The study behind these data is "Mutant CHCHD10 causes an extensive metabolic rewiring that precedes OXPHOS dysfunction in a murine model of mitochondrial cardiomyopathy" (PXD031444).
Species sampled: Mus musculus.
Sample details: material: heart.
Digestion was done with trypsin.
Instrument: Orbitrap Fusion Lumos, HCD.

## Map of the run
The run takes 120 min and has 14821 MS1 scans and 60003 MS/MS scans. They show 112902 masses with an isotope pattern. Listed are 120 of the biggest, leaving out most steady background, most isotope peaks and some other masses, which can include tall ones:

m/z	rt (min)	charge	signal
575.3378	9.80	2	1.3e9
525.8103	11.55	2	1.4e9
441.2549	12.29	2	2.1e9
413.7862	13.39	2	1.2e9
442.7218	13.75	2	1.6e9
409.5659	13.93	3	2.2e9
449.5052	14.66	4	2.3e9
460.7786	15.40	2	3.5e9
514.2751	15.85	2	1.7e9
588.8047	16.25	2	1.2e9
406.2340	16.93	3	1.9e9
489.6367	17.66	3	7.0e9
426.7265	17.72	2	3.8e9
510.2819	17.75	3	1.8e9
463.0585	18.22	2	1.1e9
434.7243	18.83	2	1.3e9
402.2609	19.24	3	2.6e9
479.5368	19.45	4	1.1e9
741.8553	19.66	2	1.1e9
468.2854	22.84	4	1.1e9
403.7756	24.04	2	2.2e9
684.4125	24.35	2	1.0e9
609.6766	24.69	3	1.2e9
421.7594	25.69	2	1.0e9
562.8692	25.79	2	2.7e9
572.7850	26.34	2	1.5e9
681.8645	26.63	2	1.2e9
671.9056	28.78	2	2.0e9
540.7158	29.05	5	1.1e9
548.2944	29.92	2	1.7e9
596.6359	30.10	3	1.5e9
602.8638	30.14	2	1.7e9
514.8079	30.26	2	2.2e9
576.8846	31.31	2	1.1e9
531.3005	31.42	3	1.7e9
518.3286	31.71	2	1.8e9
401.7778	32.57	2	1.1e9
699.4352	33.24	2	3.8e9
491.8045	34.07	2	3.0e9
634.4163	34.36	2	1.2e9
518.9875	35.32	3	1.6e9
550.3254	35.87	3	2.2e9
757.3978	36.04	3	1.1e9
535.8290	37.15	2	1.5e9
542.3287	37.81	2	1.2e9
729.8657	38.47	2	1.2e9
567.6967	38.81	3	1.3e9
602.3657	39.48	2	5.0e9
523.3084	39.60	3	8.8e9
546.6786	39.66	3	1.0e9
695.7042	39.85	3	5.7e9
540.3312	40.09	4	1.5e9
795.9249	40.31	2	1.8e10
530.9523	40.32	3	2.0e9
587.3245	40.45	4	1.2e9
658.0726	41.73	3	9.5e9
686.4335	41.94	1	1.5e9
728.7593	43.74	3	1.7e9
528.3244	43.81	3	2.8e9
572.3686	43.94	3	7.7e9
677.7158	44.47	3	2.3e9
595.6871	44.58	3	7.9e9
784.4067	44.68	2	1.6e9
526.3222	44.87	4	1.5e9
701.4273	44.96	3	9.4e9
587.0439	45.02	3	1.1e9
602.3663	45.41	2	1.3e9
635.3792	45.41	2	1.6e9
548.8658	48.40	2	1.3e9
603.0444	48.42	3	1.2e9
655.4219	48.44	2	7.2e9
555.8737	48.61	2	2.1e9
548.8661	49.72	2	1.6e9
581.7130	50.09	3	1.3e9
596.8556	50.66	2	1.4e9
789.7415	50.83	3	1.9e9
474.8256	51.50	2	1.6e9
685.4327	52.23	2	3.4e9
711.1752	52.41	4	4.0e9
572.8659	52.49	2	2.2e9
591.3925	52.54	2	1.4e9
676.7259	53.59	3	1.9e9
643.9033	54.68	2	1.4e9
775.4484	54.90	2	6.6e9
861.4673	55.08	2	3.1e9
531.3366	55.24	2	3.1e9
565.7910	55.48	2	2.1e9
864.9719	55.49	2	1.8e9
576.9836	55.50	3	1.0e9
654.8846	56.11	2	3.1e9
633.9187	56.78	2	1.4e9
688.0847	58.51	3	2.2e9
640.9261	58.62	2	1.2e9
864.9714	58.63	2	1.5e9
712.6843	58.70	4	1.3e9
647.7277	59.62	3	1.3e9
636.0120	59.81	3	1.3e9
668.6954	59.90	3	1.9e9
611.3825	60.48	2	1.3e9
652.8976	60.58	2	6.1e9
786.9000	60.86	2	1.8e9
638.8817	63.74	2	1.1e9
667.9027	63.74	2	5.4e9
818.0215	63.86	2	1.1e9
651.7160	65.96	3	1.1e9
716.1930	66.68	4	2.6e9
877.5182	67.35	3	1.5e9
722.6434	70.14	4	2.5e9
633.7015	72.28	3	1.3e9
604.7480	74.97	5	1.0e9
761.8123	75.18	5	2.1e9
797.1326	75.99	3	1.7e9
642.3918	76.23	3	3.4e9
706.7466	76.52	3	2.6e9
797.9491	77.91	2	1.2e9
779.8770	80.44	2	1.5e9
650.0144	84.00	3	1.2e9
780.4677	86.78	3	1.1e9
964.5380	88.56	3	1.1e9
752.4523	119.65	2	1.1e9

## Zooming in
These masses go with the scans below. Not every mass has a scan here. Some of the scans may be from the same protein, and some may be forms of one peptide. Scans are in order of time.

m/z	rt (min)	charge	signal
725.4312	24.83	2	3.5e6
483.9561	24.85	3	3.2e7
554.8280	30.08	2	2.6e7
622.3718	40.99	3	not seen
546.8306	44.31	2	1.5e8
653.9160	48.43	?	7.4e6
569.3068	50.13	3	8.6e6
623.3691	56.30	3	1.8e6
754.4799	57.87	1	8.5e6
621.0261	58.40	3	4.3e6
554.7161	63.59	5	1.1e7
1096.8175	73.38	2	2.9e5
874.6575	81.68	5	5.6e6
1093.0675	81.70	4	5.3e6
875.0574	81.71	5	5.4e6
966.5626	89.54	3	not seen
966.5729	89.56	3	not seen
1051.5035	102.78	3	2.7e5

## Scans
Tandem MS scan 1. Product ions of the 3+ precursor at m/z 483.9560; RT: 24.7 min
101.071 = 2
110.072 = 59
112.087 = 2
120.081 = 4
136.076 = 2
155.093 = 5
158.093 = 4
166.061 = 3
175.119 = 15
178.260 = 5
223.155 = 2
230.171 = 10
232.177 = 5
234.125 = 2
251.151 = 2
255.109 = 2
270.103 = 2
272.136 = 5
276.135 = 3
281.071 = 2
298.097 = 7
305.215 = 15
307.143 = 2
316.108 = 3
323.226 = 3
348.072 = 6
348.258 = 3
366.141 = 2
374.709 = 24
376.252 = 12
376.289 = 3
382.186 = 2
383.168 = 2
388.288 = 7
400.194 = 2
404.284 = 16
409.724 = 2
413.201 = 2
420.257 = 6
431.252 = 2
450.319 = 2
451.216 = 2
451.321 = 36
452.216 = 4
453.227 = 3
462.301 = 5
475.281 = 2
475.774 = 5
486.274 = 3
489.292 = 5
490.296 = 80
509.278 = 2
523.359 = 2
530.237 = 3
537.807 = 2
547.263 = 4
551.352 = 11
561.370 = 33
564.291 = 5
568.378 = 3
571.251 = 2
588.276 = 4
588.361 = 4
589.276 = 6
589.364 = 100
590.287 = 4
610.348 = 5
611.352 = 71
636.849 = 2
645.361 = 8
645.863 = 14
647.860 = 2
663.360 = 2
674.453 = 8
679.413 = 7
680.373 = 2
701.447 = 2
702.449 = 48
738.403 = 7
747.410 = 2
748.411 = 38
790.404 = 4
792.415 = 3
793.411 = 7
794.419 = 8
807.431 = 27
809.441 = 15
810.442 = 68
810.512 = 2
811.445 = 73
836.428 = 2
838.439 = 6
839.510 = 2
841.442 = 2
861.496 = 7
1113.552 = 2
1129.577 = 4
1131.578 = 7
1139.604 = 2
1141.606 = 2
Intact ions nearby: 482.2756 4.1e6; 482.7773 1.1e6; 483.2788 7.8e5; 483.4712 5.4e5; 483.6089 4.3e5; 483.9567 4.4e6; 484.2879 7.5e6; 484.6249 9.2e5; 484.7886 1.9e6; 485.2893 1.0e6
Call: [TMTpro]-ANVIHC[Carbamidomethyl]K[TMTpro] (99%)
From: Isocitrate dehydrogenase [NAD] subunit gamma 1, mitochondrial (Idh3g, P70404)
Matched peaks:
- imm H, 110.072
- int IH-CO, 223.155
- int IH, 251.151
- int HC[Carbamidomethyl]-CO, 270.103
- int HC[Carbamidomethyl], 298.097
- cleaved tag, 305.215
- a1, 348.258
- y3++, 374.709
- b1, 376.252
- b5++, 420.257
- y4++, 431.252
- y1, 451.321
- a2, 462.301
- b2, 490.296
- y6++, 537.807
- a3, 561.370
- b3, 589.364
- y2, 611.352
- a4, 674.453
- b4, 702.449
- y3, 748.411
- b5, 839.510
- y4, 861.496

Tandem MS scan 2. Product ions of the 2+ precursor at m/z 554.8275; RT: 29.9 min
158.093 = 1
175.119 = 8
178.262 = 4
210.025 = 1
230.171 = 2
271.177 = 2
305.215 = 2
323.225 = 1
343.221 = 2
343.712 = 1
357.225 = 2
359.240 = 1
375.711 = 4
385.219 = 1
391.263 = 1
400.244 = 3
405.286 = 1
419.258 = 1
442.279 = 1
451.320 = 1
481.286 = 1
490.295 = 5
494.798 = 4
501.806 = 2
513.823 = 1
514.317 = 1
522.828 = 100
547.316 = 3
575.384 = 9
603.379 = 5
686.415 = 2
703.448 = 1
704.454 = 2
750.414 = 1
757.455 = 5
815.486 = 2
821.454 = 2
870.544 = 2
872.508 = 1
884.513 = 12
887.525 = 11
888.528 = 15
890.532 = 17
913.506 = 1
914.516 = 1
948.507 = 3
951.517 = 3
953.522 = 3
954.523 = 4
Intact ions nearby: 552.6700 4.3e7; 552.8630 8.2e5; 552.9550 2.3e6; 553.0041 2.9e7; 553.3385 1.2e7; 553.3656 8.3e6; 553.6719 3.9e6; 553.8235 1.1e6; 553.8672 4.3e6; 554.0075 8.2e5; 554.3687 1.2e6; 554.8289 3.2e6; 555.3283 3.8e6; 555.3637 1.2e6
Call: [TMTpro]-NAIM[Oxidation]AIR (85%) / other (15%)
From: Isocitrate dehydrogenase [NAD] subunit gamma 1, mitochondrial (Idh3g, P70404) (or a close relative)
Matched peaks:
- y1-NH3, 158.093
- y1, 175.119
- y2-NH3, 271.177
- cleaved tag, 305.215
- y3, 359.240
- a1, 391.263
- b1, 419.258
- y4-CH4SO, 442.279
- b2, 490.295
- precursor-CH4SO++, 522.828
- a3, 575.384
- b3, 603.379
- b4-CH4SO, 686.415
- b4, 750.414
- b5-CH4SO, 757.455
- b5, 821.454

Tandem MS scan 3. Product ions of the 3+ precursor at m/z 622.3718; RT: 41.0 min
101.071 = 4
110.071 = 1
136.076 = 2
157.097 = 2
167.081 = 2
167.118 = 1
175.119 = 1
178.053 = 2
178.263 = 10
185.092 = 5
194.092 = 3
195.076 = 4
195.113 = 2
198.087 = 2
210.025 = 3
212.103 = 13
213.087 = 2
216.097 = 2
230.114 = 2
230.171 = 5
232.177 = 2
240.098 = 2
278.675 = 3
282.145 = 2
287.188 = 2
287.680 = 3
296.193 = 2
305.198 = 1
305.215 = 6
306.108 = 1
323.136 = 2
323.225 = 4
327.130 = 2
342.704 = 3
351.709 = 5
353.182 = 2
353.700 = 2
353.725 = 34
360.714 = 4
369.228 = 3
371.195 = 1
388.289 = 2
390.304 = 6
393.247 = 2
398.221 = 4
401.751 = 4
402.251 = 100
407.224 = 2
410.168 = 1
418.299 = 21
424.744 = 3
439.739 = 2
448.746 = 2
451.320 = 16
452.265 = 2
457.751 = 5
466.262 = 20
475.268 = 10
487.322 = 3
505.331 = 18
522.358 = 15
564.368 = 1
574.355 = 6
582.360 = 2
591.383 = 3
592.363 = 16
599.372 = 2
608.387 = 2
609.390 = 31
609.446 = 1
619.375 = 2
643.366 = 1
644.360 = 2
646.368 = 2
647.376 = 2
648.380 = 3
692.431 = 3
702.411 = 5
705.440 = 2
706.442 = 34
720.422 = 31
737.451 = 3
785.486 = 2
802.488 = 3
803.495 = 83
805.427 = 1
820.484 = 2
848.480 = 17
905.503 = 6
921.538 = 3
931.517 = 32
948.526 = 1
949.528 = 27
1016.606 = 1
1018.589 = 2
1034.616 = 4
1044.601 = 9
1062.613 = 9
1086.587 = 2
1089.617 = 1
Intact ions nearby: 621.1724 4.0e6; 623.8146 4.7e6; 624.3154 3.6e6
Call: [TMTpro]-ISSQQTIPPSAK[TMTpro] (99%)
From: Isocitrate dehydrogenase [NAD] subunit gamma 1, mitochondrial (Idh3g, P70404)
Matched peaks:
- imm Q, 101.071
- int PS-CO, 157.097
- int PS-H2O, 167.081
- int PP-CO, 167.118
- int PS, 185.092
- int PP, 195.113
- int SQ-H2O, 198.087
- int QT-H2O, 212.103
- int SQ, 216.097
- int QT, 230.114
- int PPS, 282.145
- y3-H2O++, 296.193
- y3++, 305.198
- cleaved tag, 305.215
- int PPSA, 353.182
- y4++, 353.725
- a1, 390.304
- y5-H2O++, 393.247
- y5++, 402.251
- b1, 418.299
- y1, 451.320
- b2-H2O, 487.322
- b2, 505.331
- y2, 522.358
- a3, 564.368
- b3-H2O, 574.355
- y3-H2O, 591.383
- b3, 592.363
- y3, 609.390
- a4, 692.431
- b4-H2O, 702.411
- y4, 706.442
- b4, 720.422
- y5-H2O, 785.486
- y5, 803.495
- a5, 820.484
- b5, 848.480
- a6, 921.538
- b6-H2O, 931.517
- b6, 949.528
- a7, 1034.616
- b7-H2O, 1044.601
- b7, 1062.613

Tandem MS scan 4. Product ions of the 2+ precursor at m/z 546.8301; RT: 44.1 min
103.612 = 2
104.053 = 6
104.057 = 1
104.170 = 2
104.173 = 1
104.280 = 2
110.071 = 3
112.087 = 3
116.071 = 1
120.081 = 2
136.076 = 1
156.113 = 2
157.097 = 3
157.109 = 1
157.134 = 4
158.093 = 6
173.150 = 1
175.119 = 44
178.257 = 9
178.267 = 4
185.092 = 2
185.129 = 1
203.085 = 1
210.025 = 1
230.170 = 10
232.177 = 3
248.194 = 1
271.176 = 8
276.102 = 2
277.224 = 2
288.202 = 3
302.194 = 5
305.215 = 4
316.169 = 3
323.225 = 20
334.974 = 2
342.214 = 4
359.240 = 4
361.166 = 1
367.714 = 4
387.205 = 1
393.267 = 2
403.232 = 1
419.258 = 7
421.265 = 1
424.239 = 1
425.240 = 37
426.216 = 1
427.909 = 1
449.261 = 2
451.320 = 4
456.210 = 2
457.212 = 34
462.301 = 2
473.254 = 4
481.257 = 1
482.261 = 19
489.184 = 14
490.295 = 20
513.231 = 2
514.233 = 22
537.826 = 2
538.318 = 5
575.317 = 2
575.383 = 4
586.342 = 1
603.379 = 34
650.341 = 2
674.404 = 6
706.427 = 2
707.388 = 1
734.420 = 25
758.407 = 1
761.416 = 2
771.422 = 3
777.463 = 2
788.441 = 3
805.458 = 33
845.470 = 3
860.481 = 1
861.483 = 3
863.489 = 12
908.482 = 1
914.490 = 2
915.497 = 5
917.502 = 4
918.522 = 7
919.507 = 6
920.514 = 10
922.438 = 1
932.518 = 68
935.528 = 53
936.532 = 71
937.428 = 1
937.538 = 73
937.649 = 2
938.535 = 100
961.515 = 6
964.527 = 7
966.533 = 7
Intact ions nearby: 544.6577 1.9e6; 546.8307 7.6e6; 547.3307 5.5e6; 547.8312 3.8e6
Against scan 2, this peptide measures about 15.99 Da lighter. The peaks in common include that scan's b1, b2, b3, y1 and y3. Moved by the same mass: scan 2's b4 to 734.420, b5 to 805.458.
Call: [TMTpro]-NAIMAIR (95%)
From: Isocitrate dehydrogenase [NAD] subunit gamma 1, mitochondrial (Idh3g, P70404) (or a close relative)
Matched peaks:
- imm M, 104.053
- imm R-NH3, 112.087
- y1-H2O, 157.109
- y1-NH3, 158.093
- y1, 175.119
- y2-NH3, 271.176
- y2, 288.202
- cleaved tag, 305.215
- int AIM, 316.169
- y3-NH3, 342.214
- y3, 359.240
- int AIMA, 387.205
- b1, 419.258
- a2, 462.301
- y4-NH3, 473.254
- b2, 490.295
- precursor-H2O++, 537.826
- precursor-NH3++, 538.318
- a3, 575.383
- b3, 603.379
- y6, 674.404
- a4, 706.427
- b4, 734.420
- a5, 777.463
- b5, 805.458

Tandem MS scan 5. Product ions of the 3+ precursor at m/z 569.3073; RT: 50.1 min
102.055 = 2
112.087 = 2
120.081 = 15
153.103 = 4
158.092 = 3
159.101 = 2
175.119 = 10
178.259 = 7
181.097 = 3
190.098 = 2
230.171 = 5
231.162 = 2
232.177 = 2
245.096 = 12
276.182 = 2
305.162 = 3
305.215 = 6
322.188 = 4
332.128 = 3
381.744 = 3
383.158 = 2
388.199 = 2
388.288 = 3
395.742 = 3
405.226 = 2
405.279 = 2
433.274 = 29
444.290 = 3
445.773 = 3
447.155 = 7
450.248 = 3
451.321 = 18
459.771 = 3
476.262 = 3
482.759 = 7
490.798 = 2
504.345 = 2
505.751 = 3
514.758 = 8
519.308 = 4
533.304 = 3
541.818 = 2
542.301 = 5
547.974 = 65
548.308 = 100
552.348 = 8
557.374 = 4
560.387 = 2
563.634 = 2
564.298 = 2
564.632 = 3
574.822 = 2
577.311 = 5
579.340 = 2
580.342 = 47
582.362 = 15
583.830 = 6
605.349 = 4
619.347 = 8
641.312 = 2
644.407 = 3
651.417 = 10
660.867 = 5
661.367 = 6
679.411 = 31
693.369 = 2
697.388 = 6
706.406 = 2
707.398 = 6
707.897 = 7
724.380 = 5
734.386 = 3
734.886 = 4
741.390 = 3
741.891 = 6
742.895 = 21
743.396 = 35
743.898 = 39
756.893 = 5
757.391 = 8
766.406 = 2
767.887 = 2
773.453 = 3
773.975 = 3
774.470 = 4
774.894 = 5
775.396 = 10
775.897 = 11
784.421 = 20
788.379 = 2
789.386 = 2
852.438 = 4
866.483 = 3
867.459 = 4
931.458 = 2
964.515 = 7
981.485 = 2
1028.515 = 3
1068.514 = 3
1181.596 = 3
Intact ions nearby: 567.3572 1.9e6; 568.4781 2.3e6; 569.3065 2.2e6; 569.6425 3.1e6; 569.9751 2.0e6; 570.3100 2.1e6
Call: [TMTpro]-RISEQFTAM[Oxidation]FR (90%)
From: Tubulin beta-2A chain (Tubb2a, Q7TMM9) (or a close relative)
Matched peaks:
- imm E, 102.055
- imm R-NH3, 112.087
- imm F, 120.081
- y1-NH3, 158.092
- y1, 175.119
- b1++, 231.162
- y2-NH3, 305.162
- cleaved tag, 305.215
- y2, 322.188
- b4++, 395.742
- y3-CH4SO, 405.226
- b5++, 459.771
- y4-CH4SO, 476.262
- b6++, 533.304
- precursor-CH4SO+++, 547.974
- precursor-CH4SO+++ M+1, 548.308
- b2-NH3, 557.374
- precursor-NH3+++, 563.634
- b7-H2O++, 574.822
- y5-CH4SO, 577.311
- b7++, 583.830
- b8++, 619.347
- y5, 641.312
- b3-NH3, 644.407
- y6-CH4SO, 724.380
- b10-H2O++, 757.391
- b10++, 766.406
- b4-NH3, 773.453
- y6, 788.379
- y7-CH4SO, 852.438
- y8-CH4SO, 981.485
- y9-CH4SO, 1068.514
- y10-CH4SO, 1181.596
Probable co-eluting peptide: [TMTpro]-QFVPM[Oxidation]SDMK[TMTpro], charge 3, m/z 569.64; its peaks: y1 451.321, b2 580.342, y2 582.362, b3 679.411, y3 697.388, y4 784.421, y5 931.458, y6 1028.515

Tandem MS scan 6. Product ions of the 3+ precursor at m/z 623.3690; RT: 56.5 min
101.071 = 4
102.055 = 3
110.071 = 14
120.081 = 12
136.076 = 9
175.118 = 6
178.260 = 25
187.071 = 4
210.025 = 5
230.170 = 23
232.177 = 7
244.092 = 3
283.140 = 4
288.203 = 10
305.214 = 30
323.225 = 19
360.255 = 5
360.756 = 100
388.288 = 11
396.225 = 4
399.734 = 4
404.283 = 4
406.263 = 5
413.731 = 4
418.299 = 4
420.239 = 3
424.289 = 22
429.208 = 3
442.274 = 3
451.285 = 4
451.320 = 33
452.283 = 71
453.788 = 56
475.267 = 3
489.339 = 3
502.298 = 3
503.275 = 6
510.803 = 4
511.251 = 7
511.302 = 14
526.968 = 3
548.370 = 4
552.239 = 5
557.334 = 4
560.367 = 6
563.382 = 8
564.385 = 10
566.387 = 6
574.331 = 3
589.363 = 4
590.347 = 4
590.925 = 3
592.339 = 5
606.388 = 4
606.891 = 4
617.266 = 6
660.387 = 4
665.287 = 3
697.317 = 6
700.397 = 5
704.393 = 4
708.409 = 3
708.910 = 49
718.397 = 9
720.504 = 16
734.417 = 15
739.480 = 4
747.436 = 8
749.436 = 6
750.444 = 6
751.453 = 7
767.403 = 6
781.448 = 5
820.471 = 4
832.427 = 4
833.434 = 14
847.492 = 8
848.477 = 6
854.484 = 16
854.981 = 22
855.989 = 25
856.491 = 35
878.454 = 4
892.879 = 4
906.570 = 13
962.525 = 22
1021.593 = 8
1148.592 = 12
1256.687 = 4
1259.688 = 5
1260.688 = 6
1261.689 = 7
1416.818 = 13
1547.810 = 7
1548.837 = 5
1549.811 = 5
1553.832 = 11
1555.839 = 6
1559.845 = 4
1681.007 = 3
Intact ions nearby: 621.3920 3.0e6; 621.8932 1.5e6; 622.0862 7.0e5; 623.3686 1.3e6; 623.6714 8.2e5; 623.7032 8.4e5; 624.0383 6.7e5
Call: [TMTpro]-FPGQLN[Deamidated]ADLRK[TMTpro] (99%)
From: Tubulin beta-2A chain (Tubb2a, Q7TMM9) (or a close relative)
Matched peaks:
- imm Q, 101.071
- imm F, 120.081
- int N[Deamidated]A, 187.071
- int PGQ, 283.140
- cleaved tag, 305.214
- y3++, 360.756
- int PGQL, 396.225
- a1, 424.289
- y1, 451.320
- b1, 452.283
- y5++, 453.788
- y6-H2O++, 502.298
- int PGQLN[Deamidated], 511.251
- y6++, 511.302
- y9++, 660.387
- y10++, 708.910
- y3, 720.504
- b4, 734.417
- b5, 847.492
- y5, 906.570
- b6, 962.525
- y6, 1021.593
- b8, 1148.592
- y10, 1416.818

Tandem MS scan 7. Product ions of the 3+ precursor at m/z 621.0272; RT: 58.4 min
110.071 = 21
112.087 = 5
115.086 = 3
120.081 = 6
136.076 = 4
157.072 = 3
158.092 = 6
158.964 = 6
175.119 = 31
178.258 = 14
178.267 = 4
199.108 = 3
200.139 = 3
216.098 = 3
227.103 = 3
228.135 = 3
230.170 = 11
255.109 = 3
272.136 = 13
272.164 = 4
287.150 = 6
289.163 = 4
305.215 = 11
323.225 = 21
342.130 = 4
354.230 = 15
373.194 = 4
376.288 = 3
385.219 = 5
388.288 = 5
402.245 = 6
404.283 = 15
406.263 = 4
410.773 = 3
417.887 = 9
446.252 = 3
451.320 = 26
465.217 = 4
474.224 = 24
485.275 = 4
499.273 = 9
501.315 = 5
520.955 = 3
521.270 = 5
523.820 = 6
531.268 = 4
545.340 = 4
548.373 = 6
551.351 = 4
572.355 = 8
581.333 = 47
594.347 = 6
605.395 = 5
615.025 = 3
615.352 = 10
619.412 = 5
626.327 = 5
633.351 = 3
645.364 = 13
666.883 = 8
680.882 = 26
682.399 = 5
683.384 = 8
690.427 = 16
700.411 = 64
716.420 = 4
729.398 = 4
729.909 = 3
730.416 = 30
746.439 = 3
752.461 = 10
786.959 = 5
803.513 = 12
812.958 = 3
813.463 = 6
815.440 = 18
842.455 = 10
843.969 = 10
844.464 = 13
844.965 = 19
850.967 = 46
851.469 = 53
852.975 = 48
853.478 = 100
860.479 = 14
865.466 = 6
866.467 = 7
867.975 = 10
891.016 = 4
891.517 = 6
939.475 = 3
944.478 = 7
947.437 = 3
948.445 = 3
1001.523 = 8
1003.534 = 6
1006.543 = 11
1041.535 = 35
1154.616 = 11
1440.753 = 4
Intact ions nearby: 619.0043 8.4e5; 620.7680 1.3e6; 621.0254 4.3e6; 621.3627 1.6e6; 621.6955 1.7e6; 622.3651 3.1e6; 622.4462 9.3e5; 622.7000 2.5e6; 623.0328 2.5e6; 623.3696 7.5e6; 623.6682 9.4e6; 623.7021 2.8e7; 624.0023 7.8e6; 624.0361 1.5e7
Call: [TMTpro]-VFRLPEDQAVINR (99%)
From: Dihydroorotate dehydrogenase (quinone), mitochondrial (Dhodh, O35435)
Matched peaks:
- imm R-NH3, 112.087
- imm F, 120.081
- y1-NH3, 158.092
- y1, 175.119
- int PE-CO, 199.108
- int IN-CO, 200.139
- int PE, 227.103
- int IN, 228.135
- y2-NH3, 272.136
- y2, 289.163
- cleaved tag, 305.215
- int PED, 342.130
- b3++, 354.230
- a1, 376.288
- y3-NH3, 385.219
- y3, 402.245
- b1, 404.283
- b4++, 410.773
- y4, 501.315
- y9++, 521.270
- b6++, 523.820
- b2, 551.351
- y5, 572.355
- b7++, 581.333
- precursor-H2O+++, 615.025
- precursor-NH3+++, 615.352
- b8++, 645.364
- b9++, 680.882
- y6-NH3, 683.384
- b3-NH3, 690.427
- y6, 700.411
- y12++, 729.398
- b10++, 730.416
- b11++, 786.959
- b4-NH3, 803.513
- y7, 815.440
- y8, 944.478
- y9, 1041.535
- y10, 1154.616
- y12-NH3, 1440.753

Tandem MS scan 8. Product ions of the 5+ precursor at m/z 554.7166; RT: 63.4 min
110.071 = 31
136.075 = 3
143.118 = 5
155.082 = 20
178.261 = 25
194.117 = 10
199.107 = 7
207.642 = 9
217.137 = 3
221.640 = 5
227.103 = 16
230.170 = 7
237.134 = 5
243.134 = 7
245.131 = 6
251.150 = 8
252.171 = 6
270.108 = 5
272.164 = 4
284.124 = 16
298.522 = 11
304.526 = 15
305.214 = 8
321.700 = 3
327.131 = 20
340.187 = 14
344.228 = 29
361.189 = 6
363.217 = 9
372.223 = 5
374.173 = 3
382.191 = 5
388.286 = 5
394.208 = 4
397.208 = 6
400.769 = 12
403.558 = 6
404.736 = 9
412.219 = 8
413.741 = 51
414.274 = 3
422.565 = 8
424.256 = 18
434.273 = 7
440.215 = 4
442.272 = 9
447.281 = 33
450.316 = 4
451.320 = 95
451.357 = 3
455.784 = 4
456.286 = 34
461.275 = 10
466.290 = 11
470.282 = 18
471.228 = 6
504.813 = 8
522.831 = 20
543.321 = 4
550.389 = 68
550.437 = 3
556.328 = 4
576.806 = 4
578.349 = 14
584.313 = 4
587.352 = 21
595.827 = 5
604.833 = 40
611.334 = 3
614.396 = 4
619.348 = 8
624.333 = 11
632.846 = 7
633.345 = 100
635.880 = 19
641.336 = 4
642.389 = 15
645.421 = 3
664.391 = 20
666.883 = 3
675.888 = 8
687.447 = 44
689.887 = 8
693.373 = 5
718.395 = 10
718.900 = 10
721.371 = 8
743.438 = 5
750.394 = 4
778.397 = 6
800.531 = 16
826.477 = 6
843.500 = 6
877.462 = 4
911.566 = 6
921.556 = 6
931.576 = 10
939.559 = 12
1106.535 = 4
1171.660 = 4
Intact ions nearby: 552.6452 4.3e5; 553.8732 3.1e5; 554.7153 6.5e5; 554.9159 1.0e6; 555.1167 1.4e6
Call: [TMTpro]-HTVTM[Oxidation]IPGDGIGPELMLHVK[TMTpro] (90%)
From: Isocitrate dehydrogenase [NAD] subunit gamma 1, mitochondrial (Idh3g, P70404)
Matched peaks:
- imm H, 110.071
- b1++, 221.640
- int PGD, 270.108
- b2++, 272.164
- int GPE, 284.124
- cleaved tag, 305.214
- b3++, 321.700
- int PGDG, 327.131
- int PEL, 340.187
- y3++, 344.228
- b4-H2O++, 363.217
- b4++, 372.223
- int ELM, 374.173
- int MLH, 382.191
- int IGPE, 397.208
- y4++, 400.769
- a1, 414.274
- y8+++, 424.256
- int PGDGI, 440.215
- b1, 442.272
- y1, 451.320
- y5++, 466.290
- int PELM, 471.228
- y6++, 522.831
- b2, 543.321
- y2, 550.389
- y7-H2O++, 578.349
- int PELML, 584.313
- y7++, 587.352
- a3, 614.396
- y8++, 635.880
- b3, 642.389
- y9++, 664.391
- y3, 687.447
- int PELMLH, 721.371
- b4, 743.438
- b12++, 750.394
- y4, 800.531
- b5-CH4SO, 826.477
- y5, 931.576
- b6-CH4SO, 939.559

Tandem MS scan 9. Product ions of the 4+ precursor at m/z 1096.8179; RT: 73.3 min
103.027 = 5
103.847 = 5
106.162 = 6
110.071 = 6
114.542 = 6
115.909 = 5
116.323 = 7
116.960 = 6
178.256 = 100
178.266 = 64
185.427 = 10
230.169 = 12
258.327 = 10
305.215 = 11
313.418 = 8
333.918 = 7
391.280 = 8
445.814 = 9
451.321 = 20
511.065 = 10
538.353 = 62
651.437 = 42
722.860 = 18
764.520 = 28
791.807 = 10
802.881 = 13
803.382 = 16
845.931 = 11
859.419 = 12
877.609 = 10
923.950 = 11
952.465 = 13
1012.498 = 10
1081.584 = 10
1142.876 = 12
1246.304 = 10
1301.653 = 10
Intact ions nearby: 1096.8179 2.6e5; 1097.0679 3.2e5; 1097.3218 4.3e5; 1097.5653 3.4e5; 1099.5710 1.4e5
Call: [TMTpro]-K[TMTpro]ESESC[Carbamidomethyl]DC[Carbamidomethyl]LQGFQLTHSLGGGTGSGM[Oxidation]GTLLISK[TMTpro] (90%)
From: Tubulin beta-2A chain (Tubb2a, Q7TMM9) (or a close relative)
Matched peaks:
- imm H, 110.071
- cleaved tag, 305.215
- y1, 451.321
- y2, 538.353
- y3, 651.437
- b7++, 722.860
- y4, 764.520
- b8++, 802.881
- b8++ M+1, 803.382
- b9++, 859.419
- y5, 877.609

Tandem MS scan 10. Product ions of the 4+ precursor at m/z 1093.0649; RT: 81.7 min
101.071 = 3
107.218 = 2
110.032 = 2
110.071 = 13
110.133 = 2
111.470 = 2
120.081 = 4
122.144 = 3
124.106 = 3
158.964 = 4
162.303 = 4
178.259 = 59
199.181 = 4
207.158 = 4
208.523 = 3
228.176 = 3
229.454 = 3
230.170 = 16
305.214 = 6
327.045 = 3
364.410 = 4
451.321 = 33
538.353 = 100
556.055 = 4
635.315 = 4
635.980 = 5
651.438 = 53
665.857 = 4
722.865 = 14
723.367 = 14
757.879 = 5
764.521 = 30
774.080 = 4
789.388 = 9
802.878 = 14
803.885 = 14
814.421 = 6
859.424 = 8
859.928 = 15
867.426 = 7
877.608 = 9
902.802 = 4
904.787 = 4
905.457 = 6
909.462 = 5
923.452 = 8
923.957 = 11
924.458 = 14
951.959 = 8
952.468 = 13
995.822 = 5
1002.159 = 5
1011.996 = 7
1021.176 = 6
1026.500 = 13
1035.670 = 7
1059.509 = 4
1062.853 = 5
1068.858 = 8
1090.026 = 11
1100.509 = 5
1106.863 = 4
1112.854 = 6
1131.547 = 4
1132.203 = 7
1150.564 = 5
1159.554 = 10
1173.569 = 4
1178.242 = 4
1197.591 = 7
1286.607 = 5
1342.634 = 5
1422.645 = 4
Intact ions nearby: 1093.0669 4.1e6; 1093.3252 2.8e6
Relative to scan 9, the neutral mass is about 15.01 Da lighter. Recurring here: scan 9's b7++, b8++, b9++, y1, y2, y3, y4 and y5.
Call: [TMTpro]-K[TMTpro]ESESC[Carbamidomethyl]DC[Carbamidomethyl]LQGFQ[Deamidated]LTHSLGGGTGSGMGTLLISK[TMTpro] (60%) / [TMTpro]-K[TMTpro]ESESC[Carbamidomethyl]DC[Carbamidomethyl]LQ[Deamidated]GFQLTHSLGGGTGSGMGTLLISK[TMTpro] (15%) / [TMTpro]-K[TMTpro]ESESC[Carbamidomethyl]DC[Carbamidomethyl]LQGFQLTHSLGGGTGSGMGTLLISK[TMTpro] with an M+1 precursor (10%) / other (15%)
From: Tubulin beta-2A chain (Tubb2a, Q7TMM9) (or a close relative)
Matched peaks (first sequence):
- imm Q, 101.071
- imm H, 110.071
- imm F, 120.081
- cleaved tag, 305.214
- y1, 451.321
- y2, 538.353
- y3, 651.438
- b7++, 722.865
- b7++ M+1, 723.367
- y4, 764.521
- y21+++, 774.080
- b8++, 802.878
- b9++, 859.424
- b9++ M+1, 859.928
- y5, 877.608
- b10++, 923.452
- b10++ M+1, 923.957
- b10++ M+2, 924.458
- b11++, 951.959
- b11++ M+1, 952.468
- y7, 1035.670
- b13++, 1090.026

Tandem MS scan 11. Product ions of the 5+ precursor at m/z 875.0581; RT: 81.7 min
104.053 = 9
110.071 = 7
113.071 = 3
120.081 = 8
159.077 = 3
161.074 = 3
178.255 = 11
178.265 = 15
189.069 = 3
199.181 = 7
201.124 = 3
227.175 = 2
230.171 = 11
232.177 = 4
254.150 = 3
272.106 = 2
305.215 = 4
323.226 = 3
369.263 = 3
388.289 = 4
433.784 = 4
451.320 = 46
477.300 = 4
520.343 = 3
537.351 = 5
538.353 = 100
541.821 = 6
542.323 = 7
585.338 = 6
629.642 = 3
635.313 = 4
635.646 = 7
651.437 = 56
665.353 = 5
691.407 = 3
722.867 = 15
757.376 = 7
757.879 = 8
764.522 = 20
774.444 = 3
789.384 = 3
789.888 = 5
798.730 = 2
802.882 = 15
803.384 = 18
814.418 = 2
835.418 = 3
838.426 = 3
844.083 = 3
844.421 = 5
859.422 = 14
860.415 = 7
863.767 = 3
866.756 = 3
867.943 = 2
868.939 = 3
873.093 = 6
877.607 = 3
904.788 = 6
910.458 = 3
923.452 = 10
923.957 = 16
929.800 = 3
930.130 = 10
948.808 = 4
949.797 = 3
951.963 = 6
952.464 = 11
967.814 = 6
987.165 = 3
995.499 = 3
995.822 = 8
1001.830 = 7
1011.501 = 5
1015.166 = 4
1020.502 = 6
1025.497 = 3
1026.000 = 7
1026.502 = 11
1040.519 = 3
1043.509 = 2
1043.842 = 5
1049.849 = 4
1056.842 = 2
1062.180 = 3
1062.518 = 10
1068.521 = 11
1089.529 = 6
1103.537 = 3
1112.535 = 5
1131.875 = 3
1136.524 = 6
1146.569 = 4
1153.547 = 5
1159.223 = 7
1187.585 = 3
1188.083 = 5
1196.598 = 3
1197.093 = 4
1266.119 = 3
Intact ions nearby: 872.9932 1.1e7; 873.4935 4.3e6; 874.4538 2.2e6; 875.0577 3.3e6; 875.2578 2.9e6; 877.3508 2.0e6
Call: [TMTpro]-K[TMTpro]ESESC[Carbamidomethyl]DC[Carbamidomethyl]LQGFQLTHSLGGGTGSGMGTLLISK[TMTpro] with an M+3 precursor (99%)
From: Tubulin beta-2A chain (Tubb2a, Q7TMM9) (or a close relative)
Matched peaks:
- imm M, 104.053
- imm H, 110.071
- imm F, 120.081
- int GT, 159.077
- int GM-CO, 161.074
- int GM, 189.069
- int LL-CO, 199.181
- int SL, 201.124
- int LL, 227.175
- cleaved tag, 305.215
- b1++, 369.263
- b2++, 433.784
- y1, 451.320
- b3++, 477.300
- y2-H2O, 520.343
- y2, 538.353
- b4++, 541.821
- b4++ M+1, 542.323
- b5++, 585.338
- y3, 651.437
- b6++, 665.353
- b7++, 722.867
- y4, 764.522
- b8++, 802.882
- b8++ M+1, 803.384
- b9++, 859.422
- y5, 877.607
- b18+++, 910.458
- b10++, 923.452
- b10++ M+1, 923.957
- b11++, 951.963
- b11++ M+1, 952.464
- b12++, 1025.497
- b12++ M+1, 1026.000
- b12++ M+2, 1026.502
- b13++, 1089.529
- b15-H2O++, 1187.585
- b15-NH3++, 1188.083
- b15++, 1196.598
- b15++ M+1, 1197.093

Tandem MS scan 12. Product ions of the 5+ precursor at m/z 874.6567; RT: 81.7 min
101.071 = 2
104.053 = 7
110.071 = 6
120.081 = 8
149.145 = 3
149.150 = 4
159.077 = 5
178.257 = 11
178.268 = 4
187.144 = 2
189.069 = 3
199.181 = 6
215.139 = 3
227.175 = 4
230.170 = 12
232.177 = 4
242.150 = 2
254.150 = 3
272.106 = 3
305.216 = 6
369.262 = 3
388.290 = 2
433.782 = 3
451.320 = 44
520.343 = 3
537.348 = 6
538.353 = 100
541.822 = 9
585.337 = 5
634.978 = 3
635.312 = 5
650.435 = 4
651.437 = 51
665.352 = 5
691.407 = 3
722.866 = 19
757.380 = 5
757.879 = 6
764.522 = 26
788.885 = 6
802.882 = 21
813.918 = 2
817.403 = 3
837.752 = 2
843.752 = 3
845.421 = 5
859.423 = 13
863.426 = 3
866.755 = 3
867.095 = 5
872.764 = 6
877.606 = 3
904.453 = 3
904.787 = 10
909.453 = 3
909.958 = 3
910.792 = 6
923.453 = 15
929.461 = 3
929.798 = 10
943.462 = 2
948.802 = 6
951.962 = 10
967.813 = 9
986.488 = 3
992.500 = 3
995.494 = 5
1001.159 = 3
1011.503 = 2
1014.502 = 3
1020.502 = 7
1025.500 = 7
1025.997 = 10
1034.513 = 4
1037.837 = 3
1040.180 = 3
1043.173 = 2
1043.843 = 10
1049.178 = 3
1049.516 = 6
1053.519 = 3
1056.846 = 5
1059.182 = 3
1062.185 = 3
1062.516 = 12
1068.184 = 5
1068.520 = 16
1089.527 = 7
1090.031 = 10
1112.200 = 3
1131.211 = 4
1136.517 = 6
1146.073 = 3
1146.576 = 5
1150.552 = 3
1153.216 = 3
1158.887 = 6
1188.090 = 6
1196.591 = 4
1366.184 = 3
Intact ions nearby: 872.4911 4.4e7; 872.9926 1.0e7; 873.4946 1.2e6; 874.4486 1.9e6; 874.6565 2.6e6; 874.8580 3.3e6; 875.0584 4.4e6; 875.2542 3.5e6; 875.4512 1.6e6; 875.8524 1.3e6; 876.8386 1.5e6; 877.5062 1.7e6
Call: [TMTpro]-K[TMTpro]ESESC[Carbamidomethyl]DC[Carbamidomethyl]LQGFQLTHSLGGGTGSGMGTLLISK[TMTpro] with an M+1 precursor (90%)
From: Tubulin beta-2A chain (Tubb2a, Q7TMM9) (or a close relative)
Matched peaks:
- imm Q, 101.071
- imm M, 104.053
- imm H, 110.071
- imm F, 120.081
- int GT, 159.077
- int LT-CO, 187.144
- int GM, 189.069
- int LL-CO, 199.181
- int LT, 215.139
- int LL, 227.175
- int LQ, 242.150
- cleaved tag, 305.216
- b1++, 369.262
- b2++, 433.782
- y1, 451.320
- y2-H2O, 520.343
- y2, 538.353
- b4++, 541.822
- b5++, 585.337
- y3, 651.437
- b6++, 665.352
- b7++, 722.866
- y4, 764.522
- b8++, 802.882
- b16+++, 843.752
- b9++, 859.423
- b17+++, 872.764
- y5, 877.606
- b10++, 923.453
- b19+++, 929.461
- b19+++ M+1, 929.798
- b11++, 951.962
- b22+++, 1001.159
- b12++, 1025.500
- b12++ M+1, 1025.997
- b24+++, 1049.178
- b24+++ M+1, 1049.516
- b25+++, 1068.184
- b25+++ M+1, 1068.520
- b13++, 1089.527
- b13++ M+1, 1090.031
- b14++, 1146.073
- b14++ M+1, 1146.576
- b15-NH3++, 1188.090
- b15++, 1196.591

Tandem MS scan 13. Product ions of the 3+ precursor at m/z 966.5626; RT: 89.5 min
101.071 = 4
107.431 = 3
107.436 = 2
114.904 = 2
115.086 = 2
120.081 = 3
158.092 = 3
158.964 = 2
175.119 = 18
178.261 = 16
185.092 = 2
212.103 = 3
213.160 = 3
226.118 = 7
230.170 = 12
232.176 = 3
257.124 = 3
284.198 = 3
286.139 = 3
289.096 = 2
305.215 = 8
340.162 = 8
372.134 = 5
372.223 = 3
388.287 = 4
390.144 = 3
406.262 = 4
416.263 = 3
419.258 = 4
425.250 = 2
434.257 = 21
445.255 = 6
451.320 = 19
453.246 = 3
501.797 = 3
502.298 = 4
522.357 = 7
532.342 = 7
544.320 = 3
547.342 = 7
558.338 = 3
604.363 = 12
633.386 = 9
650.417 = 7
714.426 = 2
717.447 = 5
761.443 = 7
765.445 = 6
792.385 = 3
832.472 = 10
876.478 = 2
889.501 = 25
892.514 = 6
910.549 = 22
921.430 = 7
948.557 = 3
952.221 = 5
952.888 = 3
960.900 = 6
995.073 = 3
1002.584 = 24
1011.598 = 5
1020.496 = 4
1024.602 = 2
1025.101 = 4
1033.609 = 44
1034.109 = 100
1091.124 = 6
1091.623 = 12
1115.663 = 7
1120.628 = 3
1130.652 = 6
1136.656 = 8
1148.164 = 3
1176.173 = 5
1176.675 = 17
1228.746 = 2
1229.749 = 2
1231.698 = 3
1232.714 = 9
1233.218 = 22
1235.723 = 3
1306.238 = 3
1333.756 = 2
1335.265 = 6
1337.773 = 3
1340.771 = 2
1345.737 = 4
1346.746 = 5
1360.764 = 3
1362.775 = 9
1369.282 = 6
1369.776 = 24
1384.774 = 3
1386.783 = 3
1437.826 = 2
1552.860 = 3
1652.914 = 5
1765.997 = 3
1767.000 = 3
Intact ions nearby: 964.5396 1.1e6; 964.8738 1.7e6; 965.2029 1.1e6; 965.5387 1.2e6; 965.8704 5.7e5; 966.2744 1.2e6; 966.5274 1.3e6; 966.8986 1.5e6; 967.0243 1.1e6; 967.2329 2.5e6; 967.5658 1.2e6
Call: [TMTpro]-ELGIDGLIITNTTVSRPVGLQGALR (99%)
From: Dihydroorotate dehydrogenase (quinone), mitochondrial (Dhodh, O35435)
Matched peaks:
- imm Q, 101.071
- y1-NH3, 158.092
- y1, 175.119
- int QGA, 257.124
- int LGI, 284.198
- int GID, 286.139
- cleaved tag, 305.215
- a1, 406.262
- y4, 416.263
- b1, 434.257
- y5, 544.320
- b2, 547.342
- b3, 604.363
- y7, 714.426
- b4, 717.447
- y22+++, 765.445
- b5, 832.472
- b6, 889.501
- y9, 910.549
- y18++, 948.557
- b7, 1002.584
- y20-H2O++, 1024.602
- y20-NH3++, 1025.101
- y20++, 1033.609
- y20++ M+1, 1034.109
- y21++, 1091.124
- y21++ M+1, 1091.623
- b8, 1115.663
- y11-NH3, 1136.656
- y23++, 1176.173
- b9, 1228.746
- b9 M+1, 1229.749
- y24++, 1232.714
- y24++ M+1, 1233.218
- y12-NH3, 1235.723
- y14-NH3, 1437.826
- y16-NH3, 1652.914
- y17-NH3, 1765.997
- y17-NH3 M+1, 1767.000

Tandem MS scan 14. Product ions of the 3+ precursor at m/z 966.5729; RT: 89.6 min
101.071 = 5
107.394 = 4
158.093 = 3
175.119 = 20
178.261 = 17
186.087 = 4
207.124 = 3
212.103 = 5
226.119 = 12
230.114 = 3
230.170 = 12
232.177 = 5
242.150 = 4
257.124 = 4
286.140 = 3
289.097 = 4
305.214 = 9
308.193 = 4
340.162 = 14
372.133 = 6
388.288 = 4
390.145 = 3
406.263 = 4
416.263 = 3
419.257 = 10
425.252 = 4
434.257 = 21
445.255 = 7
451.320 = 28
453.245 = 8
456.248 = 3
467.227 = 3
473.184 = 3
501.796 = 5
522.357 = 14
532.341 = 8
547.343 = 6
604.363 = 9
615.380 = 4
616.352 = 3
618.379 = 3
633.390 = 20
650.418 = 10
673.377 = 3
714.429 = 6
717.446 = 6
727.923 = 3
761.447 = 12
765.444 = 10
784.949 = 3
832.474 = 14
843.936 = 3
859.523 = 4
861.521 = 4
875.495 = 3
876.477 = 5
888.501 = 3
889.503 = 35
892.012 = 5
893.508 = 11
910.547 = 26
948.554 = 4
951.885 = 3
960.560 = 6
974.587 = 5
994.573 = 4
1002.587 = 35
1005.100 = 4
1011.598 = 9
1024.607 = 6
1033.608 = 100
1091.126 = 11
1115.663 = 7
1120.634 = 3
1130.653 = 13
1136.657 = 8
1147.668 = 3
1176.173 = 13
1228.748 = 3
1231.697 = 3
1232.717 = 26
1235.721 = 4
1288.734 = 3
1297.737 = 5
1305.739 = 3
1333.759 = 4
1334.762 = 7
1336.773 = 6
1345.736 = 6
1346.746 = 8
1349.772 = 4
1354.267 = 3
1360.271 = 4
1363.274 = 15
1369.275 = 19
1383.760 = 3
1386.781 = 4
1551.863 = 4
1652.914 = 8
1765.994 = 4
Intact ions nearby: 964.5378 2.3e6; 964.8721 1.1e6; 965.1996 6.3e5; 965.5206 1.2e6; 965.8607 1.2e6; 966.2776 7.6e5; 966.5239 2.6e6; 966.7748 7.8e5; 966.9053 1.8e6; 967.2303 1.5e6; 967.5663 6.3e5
The same precursor as scan 13 and at about the same time. Shared peaks include that scan's y7, y9, y18++, y20++, y21++, y22+++, y23++ and y24++.
Call: [TMTpro]-ELGIDGLIITNTTVSRPVGLQGALR (90%)
From: Dihydroorotate dehydrogenase (quinone), mitochondrial (Dhodh, O35435)
Matched peaks:
- imm Q, 101.071
- y1-NH3, 158.093
- y1, 175.119
- int QG, 186.087
- int LQ, 242.150
- int QGA, 257.124
- int GID, 286.140
- cleaved tag, 305.214
- a1, 406.263
- y4, 416.263
- b1, 434.257
- b2, 547.343
- b3, 604.363
- y7, 714.429
- b4, 717.446
- y14++, 727.923
- y22+++, 765.444
- y15++, 784.949
- b5, 832.474
- b6, 889.503
- y17++, 892.012
- y9, 910.547
- y18++, 948.554
- precursor-H2O+++, 960.560
- a7, 974.587
- b16++, 994.573
- b7, 1002.587
- y19++, 1005.100
- y20-H2O++, 1024.607
- y20++, 1033.608
- y21++, 1091.126
- b8, 1115.663
- y11-NH3, 1136.657
- y22++, 1147.668
- y23++, 1176.173
- b9, 1228.748
- y24++, 1232.717
- y12-NH3, 1235.721
- b23++, 1305.739
- y13-NH3, 1336.773
- y15-NH3, 1551.863
- y16-NH3, 1652.914
- y17-NH3, 1765.994

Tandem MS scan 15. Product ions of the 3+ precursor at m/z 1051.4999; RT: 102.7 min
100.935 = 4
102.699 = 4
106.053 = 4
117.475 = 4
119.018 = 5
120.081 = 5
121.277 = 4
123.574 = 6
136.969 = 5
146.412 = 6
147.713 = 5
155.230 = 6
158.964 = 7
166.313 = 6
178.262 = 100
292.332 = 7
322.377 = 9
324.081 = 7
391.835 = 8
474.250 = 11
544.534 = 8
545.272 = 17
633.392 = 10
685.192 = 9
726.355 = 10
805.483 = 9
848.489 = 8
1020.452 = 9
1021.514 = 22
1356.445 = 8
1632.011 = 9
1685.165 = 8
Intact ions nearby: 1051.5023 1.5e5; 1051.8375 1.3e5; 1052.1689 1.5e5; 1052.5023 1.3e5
Call: no reliable match

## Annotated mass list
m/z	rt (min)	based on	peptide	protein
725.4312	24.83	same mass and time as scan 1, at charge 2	[TMTpro]-ANVIHC[Carbamidomethyl]K[TMTpro]	Idh3g
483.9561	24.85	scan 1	[TMTpro]-ANVIHC[Carbamidomethyl]K[TMTpro]	Idh3g
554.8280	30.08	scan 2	[TMTpro]-NAIM[Oxidation]AIR	Idh3g (or a close relative)
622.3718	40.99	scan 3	[TMTpro]-ISSQQTIPPSAK[TMTpro]	Idh3g
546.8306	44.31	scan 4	[TMTpro]-NAIMAIR	Idh3g (or a close relative)
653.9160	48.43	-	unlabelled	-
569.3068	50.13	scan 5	[TMTpro]-RISEQFTAM[Oxidation]FR	Tubb2a (or a close relative)
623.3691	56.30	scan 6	[TMTpro]-FPGQLN[Deamidated]ADLRK[TMTpro]	Tubb2a (or a close relative)
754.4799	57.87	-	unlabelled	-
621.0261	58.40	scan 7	[TMTpro]-VFRLPEDQAVINR	Dhodh
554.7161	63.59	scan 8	[TMTpro]-HTVTM[Oxidation]IPGDGIGPELMLHVK[TMTpro]	Idh3g
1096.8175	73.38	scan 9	[TMTpro]-K[TMTpro]ESESC[Carbamidomethyl]DC[Carbamidomethyl]LQGFQLTHSLGGGTGSGM[Oxidation]GTLLISK[TMTpro]	Tubb2a (or a close relative)
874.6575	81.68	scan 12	[TMTpro]-K[TMTpro]ESESC[Carbamidomethyl]DC[Carbamidomethyl]LQGFQLTHSLGGGTGSGMGTLLISK[TMTpro] with an M+1 precursor	Tubb2a (or a close relative)
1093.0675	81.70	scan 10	[TMTpro]-K[TMTpro]ESESC[Carbamidomethyl]DC[Carbamidomethyl]LQGFQ[Deamidated]LTHSLGGGTGSGMGTLLISK[TMTpro] (modification uncertain)	Tubb2a (or a close relative)
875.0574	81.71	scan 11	[TMTpro]-K[TMTpro]ESESC[Carbamidomethyl]DC[Carbamidomethyl]LQGFQLTHSLGGGTGSGMGTLLISK[TMTpro] with an M+3 precursor	Tubb2a (or a close relative)
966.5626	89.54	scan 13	[TMTpro]-ELGIDGLIITNTTVSRPVGLQGALR	Dhodh
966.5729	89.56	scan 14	[TMTpro]-ELGIDGLIITNTTVSRPVGLQGALR	Dhodh
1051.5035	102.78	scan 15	unlabelled	-

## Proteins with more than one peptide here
- Scans 1, 2, 3, 4 and 8: 4 peptides of Isocitrate dehydrogenase [NAD] subunit gamma 1, mitochondrial (Idh3g, P70404). These scans cover residues 39-50, 55-74, 102-108 and 143-149 of its 393 residues. 1 of the peptides could also come from a close relative.
- Scans 5, 6, 9, 10, 11 and 12: 3 peptides of Tubulin beta-2A chain (Tubb2a, Q7TMM9). These scans cover residues 122-154, 242-252 and 380-390 of its 445 residues. Each could also come from a close relative.
- Scans 7, 13 and 14: 2 peptides of Dihydroorotate dehydrogenase (quinone), mitochondrial (Dhodh, O35435). These scans cover residues 133-145 and 273-297 of its 395 residues.